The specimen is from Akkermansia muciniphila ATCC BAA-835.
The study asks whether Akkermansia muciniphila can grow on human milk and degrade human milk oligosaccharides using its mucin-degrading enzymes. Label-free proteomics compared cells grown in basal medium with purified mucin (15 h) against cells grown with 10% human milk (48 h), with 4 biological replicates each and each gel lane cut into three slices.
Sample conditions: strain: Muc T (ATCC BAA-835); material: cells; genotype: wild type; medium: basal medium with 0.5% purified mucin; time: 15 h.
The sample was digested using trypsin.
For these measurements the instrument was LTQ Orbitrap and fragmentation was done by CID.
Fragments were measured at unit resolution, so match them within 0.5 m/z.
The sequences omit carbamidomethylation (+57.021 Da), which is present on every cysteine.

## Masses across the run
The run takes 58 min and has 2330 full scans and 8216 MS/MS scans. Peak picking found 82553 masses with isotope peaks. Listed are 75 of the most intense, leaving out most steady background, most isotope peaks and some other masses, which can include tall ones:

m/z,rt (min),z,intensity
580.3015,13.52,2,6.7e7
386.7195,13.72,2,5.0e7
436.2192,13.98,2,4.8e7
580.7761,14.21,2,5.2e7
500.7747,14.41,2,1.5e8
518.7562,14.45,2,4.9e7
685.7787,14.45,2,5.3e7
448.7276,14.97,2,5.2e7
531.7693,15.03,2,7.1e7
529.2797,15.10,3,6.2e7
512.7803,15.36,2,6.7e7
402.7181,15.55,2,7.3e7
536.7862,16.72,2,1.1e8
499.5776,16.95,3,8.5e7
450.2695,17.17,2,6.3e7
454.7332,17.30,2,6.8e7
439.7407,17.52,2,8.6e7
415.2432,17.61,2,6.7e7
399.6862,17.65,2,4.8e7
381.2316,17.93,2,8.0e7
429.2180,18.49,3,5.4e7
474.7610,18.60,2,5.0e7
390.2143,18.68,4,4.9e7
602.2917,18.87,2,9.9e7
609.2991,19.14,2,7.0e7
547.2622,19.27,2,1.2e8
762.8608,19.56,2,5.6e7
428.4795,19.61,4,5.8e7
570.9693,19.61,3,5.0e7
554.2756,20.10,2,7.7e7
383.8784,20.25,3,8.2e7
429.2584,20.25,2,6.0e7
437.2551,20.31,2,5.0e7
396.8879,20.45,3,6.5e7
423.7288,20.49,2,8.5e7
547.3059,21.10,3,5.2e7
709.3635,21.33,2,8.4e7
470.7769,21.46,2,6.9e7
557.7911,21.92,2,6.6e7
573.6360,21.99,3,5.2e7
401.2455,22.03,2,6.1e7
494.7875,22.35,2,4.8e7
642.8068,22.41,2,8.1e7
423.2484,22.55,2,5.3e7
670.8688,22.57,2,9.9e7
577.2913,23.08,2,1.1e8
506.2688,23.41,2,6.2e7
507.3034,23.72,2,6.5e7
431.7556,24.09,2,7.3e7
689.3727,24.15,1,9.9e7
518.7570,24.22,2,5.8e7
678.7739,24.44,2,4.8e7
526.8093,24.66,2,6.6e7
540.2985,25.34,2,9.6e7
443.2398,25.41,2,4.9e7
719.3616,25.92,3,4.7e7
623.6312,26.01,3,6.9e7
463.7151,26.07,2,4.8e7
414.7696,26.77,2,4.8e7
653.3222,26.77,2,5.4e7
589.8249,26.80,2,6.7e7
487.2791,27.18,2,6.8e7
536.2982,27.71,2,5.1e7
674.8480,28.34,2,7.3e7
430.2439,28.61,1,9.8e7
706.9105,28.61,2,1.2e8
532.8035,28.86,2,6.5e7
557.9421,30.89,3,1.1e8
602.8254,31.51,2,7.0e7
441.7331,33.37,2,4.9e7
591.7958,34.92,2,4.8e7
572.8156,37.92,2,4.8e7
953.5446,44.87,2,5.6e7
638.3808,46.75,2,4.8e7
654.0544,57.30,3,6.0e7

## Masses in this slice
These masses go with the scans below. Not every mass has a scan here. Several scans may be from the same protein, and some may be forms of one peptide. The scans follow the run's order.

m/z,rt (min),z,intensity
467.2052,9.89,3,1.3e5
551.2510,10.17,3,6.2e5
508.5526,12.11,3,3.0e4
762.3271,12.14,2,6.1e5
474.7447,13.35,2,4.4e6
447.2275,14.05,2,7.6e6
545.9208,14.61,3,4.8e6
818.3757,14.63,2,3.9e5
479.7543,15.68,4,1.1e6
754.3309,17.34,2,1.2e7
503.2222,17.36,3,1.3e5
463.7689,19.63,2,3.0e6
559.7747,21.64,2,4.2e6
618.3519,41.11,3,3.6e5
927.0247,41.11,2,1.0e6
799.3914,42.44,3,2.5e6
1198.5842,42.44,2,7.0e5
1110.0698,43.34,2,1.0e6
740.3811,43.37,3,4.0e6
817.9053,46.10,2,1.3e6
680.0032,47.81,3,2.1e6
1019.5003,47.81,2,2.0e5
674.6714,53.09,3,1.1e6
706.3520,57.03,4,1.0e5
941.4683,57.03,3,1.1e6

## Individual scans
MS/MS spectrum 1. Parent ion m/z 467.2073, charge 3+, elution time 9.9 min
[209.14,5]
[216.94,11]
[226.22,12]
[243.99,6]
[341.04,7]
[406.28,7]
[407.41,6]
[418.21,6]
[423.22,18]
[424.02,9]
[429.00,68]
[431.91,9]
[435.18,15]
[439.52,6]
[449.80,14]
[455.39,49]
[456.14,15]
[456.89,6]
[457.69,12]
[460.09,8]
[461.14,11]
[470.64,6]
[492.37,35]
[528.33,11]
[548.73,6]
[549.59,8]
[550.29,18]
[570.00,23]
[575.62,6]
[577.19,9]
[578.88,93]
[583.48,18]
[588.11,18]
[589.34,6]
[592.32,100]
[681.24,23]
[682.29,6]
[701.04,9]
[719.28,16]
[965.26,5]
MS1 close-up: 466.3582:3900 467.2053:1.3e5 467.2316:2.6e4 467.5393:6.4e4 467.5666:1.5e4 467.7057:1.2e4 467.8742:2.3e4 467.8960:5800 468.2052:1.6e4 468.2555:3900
Top hit: DKTDAGMMDCKK (confidence 99%)
Ion assignments: b2 243.99, y5++ 341.04, y3-NH3 418.21, y11+++ 429.00, y3 435.18, b4 460.09, parent-H2O+++ 461.14, y8++ 470.64, y9++ 528.33, y4 550.29, y10++ 578.88, b6 588.11, y5 681.24, y5 isotope 682.29, b7 719.28, b9 965.26

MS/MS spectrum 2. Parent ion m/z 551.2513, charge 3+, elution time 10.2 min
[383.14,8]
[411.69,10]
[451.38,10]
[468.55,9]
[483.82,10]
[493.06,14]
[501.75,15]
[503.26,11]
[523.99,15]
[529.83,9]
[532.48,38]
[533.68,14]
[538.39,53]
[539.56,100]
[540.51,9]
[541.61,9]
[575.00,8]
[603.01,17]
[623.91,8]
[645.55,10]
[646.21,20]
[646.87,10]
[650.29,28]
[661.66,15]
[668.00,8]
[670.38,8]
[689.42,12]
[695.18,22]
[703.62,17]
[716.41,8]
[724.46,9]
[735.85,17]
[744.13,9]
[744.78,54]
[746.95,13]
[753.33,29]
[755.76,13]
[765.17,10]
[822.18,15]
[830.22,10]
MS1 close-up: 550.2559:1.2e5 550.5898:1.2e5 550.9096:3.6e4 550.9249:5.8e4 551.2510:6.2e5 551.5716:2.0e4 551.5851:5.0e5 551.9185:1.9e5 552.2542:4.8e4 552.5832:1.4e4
Top hit: KALNECNGDM[Oxidation]DAAVK (confidence 99%)
Ion assignments: y7++ 383.14, y8++ 411.69, y9++ 468.55, b9++ 501.75, y5 503.26, b11-H2O++ 623.91, y6 650.29, b12++ 668.00, y12++ 670.38, b13++ 703.62, b6 716.41, b14-H2O++ or b14-NH3++ 744.78, b14++ or y14-H2O++ 753.33, y7 765.17, y8 822.18, b7 830.22

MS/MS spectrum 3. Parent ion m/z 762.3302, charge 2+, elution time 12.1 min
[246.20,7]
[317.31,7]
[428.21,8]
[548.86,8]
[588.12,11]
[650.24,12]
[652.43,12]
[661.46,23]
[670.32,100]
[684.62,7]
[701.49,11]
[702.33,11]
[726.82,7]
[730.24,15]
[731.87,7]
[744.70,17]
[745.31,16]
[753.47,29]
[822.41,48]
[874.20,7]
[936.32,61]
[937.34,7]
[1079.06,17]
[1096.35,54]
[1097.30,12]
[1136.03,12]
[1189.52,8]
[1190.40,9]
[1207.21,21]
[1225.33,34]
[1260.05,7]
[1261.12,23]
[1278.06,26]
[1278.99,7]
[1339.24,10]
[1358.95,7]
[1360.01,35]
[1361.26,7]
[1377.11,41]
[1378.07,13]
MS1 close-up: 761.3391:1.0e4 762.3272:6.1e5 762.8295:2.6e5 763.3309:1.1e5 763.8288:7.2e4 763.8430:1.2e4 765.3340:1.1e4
Against scan 2, the neutral mass is about 128.09 Da lighter. The peaks in common include scan 2's y6, y8 and y12++. Moved by the same mass: that scan's b6 to 588.12 (b5 here), b7 to 702.33 (b6 here).
Top hit: ALNECNGDM[Oxidation]DAAVK (confidence 99%)
Ion assignments: y2 246.20, y3 317.31, b4 428.21, y10++ 548.86, b5 588.12, y6 650.24, y12++ 670.32, b6 702.33, y13++ 726.82, parent-H2O++ 753.47, y8 822.41, b8 874.20, y9 936.32, y9 isotope 937.34, y10 1096.35, y10 isotope 1097.30, b10 1136.03, b11-NH3 1190.40, b11 1207.21, y11 1225.33, y12 1339.24

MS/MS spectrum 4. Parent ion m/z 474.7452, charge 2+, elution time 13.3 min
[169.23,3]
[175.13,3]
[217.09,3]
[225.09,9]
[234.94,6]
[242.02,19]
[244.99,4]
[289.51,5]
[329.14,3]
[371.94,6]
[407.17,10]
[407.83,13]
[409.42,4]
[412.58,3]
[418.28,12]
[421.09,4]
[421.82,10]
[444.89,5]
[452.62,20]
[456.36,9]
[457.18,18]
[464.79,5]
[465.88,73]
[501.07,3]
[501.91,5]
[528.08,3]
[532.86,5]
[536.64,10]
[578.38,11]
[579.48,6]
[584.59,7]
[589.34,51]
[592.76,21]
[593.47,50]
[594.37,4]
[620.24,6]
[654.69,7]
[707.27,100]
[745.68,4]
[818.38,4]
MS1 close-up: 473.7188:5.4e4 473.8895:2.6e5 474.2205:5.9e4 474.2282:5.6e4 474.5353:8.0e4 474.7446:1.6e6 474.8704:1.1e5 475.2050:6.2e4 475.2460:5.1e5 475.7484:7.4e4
Top hit: LQSGEMGVK (confidence 90%)
Ion assignments: b2-NH3 225.09, b2 242.02, b3 329.14, y8++ 418.28, parent-H2O++ 465.88, y6 620.24, y7 707.27, y8-NH3 818.38

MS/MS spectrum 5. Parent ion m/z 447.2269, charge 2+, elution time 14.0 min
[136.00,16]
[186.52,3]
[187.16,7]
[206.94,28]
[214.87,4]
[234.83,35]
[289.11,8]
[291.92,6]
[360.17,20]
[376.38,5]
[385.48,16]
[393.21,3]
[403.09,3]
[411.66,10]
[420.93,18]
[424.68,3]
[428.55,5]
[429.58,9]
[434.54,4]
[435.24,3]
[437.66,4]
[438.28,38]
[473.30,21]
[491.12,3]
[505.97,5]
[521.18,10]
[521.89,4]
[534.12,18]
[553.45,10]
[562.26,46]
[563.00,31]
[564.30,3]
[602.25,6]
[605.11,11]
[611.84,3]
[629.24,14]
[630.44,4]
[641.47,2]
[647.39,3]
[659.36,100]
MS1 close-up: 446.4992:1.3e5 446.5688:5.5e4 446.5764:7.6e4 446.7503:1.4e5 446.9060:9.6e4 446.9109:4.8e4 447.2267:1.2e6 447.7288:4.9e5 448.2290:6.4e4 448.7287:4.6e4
Top hit: AYGELANR (confidence 99%)
Ion assignments: imm(Y) 136.00, a2 206.94, b2 234.83, y2 289.11, b3 291.92, y3 360.17, b4-H2O 403.09, y7++ 411.66, b4 420.93, parent-H2O++ 438.28, y4 473.30, b5 534.12, y5 602.25, b6 605.11, y6 659.36

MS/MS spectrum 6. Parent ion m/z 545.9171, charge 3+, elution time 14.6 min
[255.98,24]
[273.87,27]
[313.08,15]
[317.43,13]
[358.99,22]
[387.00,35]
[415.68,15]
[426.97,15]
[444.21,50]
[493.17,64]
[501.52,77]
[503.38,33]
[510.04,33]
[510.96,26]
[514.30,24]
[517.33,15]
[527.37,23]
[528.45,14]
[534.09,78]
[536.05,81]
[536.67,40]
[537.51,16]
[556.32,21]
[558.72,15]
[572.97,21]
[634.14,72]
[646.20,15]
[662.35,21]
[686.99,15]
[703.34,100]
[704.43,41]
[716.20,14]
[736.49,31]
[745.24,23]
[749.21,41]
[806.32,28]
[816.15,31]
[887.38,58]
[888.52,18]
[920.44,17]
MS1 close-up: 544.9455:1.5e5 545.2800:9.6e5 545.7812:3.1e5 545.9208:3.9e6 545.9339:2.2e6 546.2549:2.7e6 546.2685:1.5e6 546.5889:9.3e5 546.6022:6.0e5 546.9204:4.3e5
Compared with scan 2, this peptide measures about 16.00 Da lighter. The peaks in common include scan 2's b6, b9++ and y5. Moved by the same mass, divided by the ion's charge: scan 2's y6 to 634.14, y7 to 749.21, y8 to 806.32, y12++ to 662.35.
Top hit: KALNECNGDMDAAVK (confidence 90%)
Ion assignments: b3 313.08, b6++ 358.99, b7++ 415.68, b8++ 444.21, b9++ 501.52, y5 503.38, b5 556.32, y6 634.14, y12++ 662.35, b13-H2O++ 686.99, b6 716.20, b14-H2O++ 736.49, b14++ or y14-H2O++ 745.24, y7 749.21, y8 806.32, b8 887.38, b8 isotope 888.52, y9 920.44

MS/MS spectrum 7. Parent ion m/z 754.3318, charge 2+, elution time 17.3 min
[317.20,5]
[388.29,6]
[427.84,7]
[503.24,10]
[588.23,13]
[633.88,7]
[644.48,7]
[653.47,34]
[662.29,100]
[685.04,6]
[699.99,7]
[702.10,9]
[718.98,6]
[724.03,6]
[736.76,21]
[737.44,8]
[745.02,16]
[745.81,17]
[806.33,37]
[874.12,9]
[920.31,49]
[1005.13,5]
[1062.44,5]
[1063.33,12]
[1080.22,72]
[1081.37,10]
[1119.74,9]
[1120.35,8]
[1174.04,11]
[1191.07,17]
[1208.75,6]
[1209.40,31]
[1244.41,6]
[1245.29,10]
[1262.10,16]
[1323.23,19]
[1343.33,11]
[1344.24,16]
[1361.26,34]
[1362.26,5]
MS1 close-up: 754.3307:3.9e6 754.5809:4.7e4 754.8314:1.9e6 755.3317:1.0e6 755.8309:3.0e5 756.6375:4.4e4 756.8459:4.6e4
Relative to scan 3, the neutral mass is about 16.00 Da lighter. Shared peaks include that scan's b4, b5, b6, b8 and y3. Shifted by that mass: that scan's b10 to 1120.35, b11 to 1191.07, y8 to 806.33, y9 to 920.31, y10 to 1080.22.
Top hit: ALNECNGDMDAAVK (confidence 99%)
Ion assignments: y3 317.20, y4 388.29, b4 427.84, y5 503.24, b5 588.23, y12++ 662.29, b6-NH3 685.04, b6 702.10, y13++ 718.98, parent-H2O++ 745.02, y8 806.33, b8 874.12, y9 920.31, b9 1005.13, y10-H2O 1062.44, y10-NH3 1063.33, y10 1080.22, y10 isotope 1081.37, b10 1120.35, b11 1191.07, y11 1209.40, b12-H2O 1244.41, b12-NH3 1245.29, b12 1262.10, y12 1323.23, b13-H2O 1343.33, b13-NH3 1344.24, b13 1361.26, b13 isotope 1362.26

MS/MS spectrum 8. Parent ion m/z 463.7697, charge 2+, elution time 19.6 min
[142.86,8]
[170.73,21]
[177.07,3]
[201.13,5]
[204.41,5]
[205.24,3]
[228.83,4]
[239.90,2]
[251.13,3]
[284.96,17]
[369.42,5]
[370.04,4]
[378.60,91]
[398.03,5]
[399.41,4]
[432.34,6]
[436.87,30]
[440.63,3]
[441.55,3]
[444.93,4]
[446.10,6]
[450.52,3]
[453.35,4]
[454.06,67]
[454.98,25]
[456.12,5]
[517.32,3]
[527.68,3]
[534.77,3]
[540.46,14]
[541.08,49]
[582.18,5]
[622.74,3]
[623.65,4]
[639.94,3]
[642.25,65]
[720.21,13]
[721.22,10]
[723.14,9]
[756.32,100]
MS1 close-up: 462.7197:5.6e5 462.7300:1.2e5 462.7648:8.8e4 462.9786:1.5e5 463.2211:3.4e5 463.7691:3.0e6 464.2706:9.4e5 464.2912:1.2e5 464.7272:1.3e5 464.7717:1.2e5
Top hit: GINPEIVGK (confidence 80%)
Ion assignments: a2 142.86, b2 170.73, b3 284.96, y7++ 378.60, y6 642.25, b7 723.14, y7 756.32

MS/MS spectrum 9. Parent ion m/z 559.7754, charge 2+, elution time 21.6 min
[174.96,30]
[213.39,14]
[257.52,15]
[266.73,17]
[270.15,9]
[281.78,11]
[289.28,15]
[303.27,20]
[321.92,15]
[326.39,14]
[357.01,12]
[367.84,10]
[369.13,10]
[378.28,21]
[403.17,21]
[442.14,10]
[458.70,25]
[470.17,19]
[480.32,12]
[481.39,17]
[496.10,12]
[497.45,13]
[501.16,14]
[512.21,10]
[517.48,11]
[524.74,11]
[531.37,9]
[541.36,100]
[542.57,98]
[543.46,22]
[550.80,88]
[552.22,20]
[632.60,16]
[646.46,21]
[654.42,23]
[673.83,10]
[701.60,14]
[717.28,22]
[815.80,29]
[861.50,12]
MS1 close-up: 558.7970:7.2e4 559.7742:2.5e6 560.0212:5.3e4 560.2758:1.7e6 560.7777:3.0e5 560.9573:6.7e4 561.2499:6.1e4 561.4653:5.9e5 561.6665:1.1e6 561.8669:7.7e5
Top hit: AWCEAVVQR (confidence 99%)
Ion assignments: y1 174.96, y2 303.27, y4 501.16, parent-H2O++ 550.80, b6 717.28, y7 861.50

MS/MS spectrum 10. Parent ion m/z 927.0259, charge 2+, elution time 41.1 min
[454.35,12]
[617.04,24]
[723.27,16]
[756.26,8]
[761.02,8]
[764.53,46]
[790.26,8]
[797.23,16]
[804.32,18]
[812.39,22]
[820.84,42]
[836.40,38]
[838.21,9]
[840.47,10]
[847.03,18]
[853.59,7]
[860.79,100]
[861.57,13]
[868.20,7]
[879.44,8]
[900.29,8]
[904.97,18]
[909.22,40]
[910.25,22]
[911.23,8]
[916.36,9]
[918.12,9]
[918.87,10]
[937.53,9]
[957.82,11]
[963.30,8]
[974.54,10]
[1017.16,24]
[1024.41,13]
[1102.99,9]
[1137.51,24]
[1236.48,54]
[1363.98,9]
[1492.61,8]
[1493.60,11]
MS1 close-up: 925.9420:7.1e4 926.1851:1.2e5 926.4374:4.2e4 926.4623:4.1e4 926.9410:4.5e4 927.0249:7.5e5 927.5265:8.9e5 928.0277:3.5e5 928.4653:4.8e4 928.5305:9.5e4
Top hit: LVLPDKAVTSLVQENIN (confidence 99%)
Ion assignments: y5 617.04, y14++ 764.53, b15++ 804.32, y15++ 820.84, b8 836.40, b16++ 860.79, y8 916.36, parent-H2O++ 918.12, b9 937.53, y9 1017.16, b10 1024.41, b11 1137.51, b12 1236.48, b14 1493.60

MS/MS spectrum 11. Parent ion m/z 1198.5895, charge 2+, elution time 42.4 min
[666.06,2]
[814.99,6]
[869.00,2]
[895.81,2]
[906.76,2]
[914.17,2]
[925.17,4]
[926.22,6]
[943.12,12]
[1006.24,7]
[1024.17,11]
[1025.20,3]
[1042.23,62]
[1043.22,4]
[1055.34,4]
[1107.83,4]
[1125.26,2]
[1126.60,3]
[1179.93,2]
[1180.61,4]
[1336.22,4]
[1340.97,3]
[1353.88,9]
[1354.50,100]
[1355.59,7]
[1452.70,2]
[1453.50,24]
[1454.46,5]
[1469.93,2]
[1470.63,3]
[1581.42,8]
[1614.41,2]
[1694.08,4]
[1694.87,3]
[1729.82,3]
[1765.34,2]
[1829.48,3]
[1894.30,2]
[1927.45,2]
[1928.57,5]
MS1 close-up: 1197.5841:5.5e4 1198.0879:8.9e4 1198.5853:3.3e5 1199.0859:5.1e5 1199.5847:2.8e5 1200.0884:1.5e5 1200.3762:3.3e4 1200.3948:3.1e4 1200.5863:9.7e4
Top hit: ASTLEEALQVPMAEGSTEEYIK (confidence 90%)
Ion assignments: b8 814.99, b9-H2O 925.17, b9 943.12, b10-H2O 1024.17, b10 1042.23, b10 isotope 1043.22, y9 1055.34, y10 1126.60, y12 1354.50, y12 isotope 1355.59, y13 1453.50, y13 isotope 1454.46, b14 1470.63, y14 1581.42

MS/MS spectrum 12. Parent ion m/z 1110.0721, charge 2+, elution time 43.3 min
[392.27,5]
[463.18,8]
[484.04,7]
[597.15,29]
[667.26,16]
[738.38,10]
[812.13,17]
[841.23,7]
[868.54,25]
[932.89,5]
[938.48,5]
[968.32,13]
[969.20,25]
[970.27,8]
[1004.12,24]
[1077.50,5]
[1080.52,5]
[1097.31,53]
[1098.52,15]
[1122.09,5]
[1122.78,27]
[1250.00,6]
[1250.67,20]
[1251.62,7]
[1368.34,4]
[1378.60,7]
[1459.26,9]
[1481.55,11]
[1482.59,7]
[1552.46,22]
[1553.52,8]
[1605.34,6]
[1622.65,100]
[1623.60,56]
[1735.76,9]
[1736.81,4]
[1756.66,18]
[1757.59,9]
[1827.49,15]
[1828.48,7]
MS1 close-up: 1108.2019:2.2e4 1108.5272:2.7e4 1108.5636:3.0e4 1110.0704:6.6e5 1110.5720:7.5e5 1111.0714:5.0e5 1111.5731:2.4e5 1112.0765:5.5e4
Top hit: IVAAELPFQQPSSLAGFAGCR (confidence 99%)
Ion assignments: y3 392.27, y4 463.18, b5 484.04, b6 597.15, y6 667.26, y7 738.38, y15++ 812.13, b8 841.23, y16++ 868.54, y17++ 932.89, y9 938.48, y18++ 968.32, b9 969.20, b9 isotope 970.27, y19++ 1004.12, b10-NH3 1080.52, b10 1097.31, y12 1250.67, y12 isotope 1251.62, y13 1378.60, b14 1481.55, b14 isotope 1482.59, b15 1552.46, b15 isotope 1553.52, y15 1622.65, y15 isotope 1623.60, y16 1735.76, y16 isotope 1736.81, b17 1756.66, b17 isotope 1757.59

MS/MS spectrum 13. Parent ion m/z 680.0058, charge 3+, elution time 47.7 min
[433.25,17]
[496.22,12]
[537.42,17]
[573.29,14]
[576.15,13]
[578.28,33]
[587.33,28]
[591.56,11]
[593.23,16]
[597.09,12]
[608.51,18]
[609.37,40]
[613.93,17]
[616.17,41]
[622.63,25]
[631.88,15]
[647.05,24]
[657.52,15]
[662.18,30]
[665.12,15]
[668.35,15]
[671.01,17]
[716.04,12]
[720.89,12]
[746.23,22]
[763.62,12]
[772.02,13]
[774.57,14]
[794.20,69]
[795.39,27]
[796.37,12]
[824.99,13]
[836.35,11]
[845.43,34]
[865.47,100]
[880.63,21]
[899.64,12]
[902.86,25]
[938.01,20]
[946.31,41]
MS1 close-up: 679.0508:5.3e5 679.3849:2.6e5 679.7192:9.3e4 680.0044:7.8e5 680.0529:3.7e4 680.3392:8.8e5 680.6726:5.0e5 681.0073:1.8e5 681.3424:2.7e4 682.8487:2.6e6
Top hit: GDKFQGLVNDVANALM[Oxidation]DSK (confidence 99%)
Ion assignments: y4 496.22, b5 576.15, b11-H2O++ 578.28, b11++ 587.33, y5 609.37, y12++ 647.05, b7 746.23, b15++ 772.02, y7 794.20, y7 isotope 795.39, b8 or b16++ 845.43, y8 865.47, b17++ 902.86, b18++ 946.31

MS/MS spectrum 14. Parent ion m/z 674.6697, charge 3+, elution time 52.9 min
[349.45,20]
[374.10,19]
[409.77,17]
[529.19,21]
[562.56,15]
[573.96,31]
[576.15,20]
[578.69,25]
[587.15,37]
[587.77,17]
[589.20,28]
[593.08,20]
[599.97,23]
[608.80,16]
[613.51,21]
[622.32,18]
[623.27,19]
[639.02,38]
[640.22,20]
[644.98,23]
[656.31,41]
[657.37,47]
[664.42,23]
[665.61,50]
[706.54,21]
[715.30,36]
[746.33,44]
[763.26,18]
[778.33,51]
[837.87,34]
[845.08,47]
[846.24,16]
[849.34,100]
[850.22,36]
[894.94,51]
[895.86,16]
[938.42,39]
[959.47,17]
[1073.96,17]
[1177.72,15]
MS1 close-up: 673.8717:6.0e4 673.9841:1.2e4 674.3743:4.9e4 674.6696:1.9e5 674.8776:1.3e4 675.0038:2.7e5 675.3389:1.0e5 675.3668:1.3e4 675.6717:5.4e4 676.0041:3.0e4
Relative to scan 13, the neutral mass is about 16.01 Da lighter. The peaks in common include scan 13's b5, b7 and b11++. Moved by the same mass, divided by the ion's charge: that scan's b17++ to 894.94, b18++ to 938.42, y5 to 593.08, y7 to 778.33, y8 to 849.34.
Top hit: GDKFQGLVNDVANALMDSK (confidence 99%)
Ion assignments: b7++ 374.10, b10-NH3++ or b10-H2O++ 529.19, b5 576.15, b11-NH3++ or b11-H2O++ 578.69, b11++ 587.15, y11++ 589.20, y5 593.08, b12++ 623.27, y12++ 639.02, y6 664.42, b14-H2O++ 706.54, b14++ 715.30, b7 746.33, y7 778.33, b16++ 837.87, y8 849.34, y8 isotope 850.22, b17++ 894.94, b18++ 938.42, b9 959.47, y11 1177.72

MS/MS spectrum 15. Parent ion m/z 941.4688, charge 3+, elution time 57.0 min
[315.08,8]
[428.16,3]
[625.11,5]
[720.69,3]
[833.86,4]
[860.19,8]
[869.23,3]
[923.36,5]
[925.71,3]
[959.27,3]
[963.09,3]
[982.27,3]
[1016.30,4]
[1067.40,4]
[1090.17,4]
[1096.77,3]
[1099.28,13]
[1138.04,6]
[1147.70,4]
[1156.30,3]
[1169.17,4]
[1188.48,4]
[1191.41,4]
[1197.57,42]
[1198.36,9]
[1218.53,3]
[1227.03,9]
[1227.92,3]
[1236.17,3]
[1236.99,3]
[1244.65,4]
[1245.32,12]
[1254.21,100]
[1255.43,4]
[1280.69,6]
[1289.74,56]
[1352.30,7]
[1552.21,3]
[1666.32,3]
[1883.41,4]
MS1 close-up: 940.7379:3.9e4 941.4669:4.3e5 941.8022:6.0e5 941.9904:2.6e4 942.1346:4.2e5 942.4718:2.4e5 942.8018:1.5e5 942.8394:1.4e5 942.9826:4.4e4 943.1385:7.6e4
Top hit: GALQAAIDESSINSTFDELSDMVIAPK (confidence 90%)
Ion assignments: y3 315.08, y4 428.16, b7 625.11, b15-H2O++ 720.69, y15++ 833.86, y8 860.19, b9 869.23, b20-H2O++ 1016.30, y20++ 1099.28, b12 1156.30, y22++ 1191.41, b23++ 1197.57, y23++ 1227.03, b24-H2O++ 1245.32, b24++ 1254.21, b25++ 1289.74

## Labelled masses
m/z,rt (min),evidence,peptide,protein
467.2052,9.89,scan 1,DKTDAGMMDCKK,tsf
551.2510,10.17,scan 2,KALNECNGDM[Oxidation]DAAVK,tsf
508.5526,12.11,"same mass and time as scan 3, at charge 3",ALNECNGDM[Oxidation]DAAVK,tsf
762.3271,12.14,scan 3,ALNECNGDM[Oxidation]DAAVK,tsf
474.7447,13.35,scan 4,LQSGEMGVK,Verru_Chthon cassette protein A (B2ULX2)
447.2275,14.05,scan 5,AYGELANR,Verru_Chthon cassette protein A (B2ULX2)
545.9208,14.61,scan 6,KALNECNGDMDAAVK,tsf
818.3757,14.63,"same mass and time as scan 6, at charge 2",KALNECNGDMDAAVK,tsf
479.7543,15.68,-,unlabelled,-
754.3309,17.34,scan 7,ALNECNGDMDAAVK,tsf
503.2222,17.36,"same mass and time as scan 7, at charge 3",ALNECNGDMDAAVK,tsf
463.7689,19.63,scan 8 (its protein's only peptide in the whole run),GINPEIVGK (uncertain),"Anion transporter (B2UQF7), if the peptide is right (rests on one peptide)"
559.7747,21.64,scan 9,AWCEAVVQR,Verru_Chthon cassette protein A (B2ULX2)
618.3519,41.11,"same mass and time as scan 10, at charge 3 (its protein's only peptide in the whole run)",LVLPDKAVTSLVQENIN,DUF3472 domain-containing protein (B2ULN6) (rests on one peptide)
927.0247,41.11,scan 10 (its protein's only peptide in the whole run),LVLPDKAVTSLVQENIN,DUF3472 domain-containing protein (B2ULN6) (rests on one peptide)
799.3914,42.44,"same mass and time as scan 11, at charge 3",ASTLEEALQVPMAEGSTEEYIK,tsf
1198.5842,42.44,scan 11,ASTLEEALQVPMAEGSTEEYIK,tsf
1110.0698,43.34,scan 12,IVAAELPFQQPSSLAGFAGCR,Verru_Chthon cassette protein A (B2ULX2)
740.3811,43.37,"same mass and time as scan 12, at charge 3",IVAAELPFQQPSSLAGFAGCR,Verru_Chthon cassette protein A (B2ULX2)
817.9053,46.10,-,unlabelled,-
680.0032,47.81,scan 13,GDKFQGLVNDVANALM[Oxidation]DSK,tsf
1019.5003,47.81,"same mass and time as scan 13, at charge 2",GDKFQGLVNDVANALM[Oxidation]DSK,tsf
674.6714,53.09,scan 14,GDKFQGLVNDVANALMDSK,tsf
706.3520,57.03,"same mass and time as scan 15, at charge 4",GALQAAIDESSINSTFDELSDMVIAPK,Verru_Chthon cassette protein A (B2ULX2)
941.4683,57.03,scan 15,GALQAAIDESSINSTFDELSDMVIAPK,Verru_Chthon cassette protein A (B2ULX2)

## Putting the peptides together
- Scans 1, 2, 3, 6, 7, 11, 13 and 14: 5 peptides of Elongation factor Ts (tsf, B2UPX5). These scans cover residues 14-39 and 88-128 of its 292 residues.
- Scans 4, 5, 9, 12 and 15: 5 peptides of Verru_Chthon cassette protein A (Amuc_0172, B2ULX2). These scans cover residues 856-876, 1142-1177, 1222-1229 and 1237-1245 of its 1299 residues.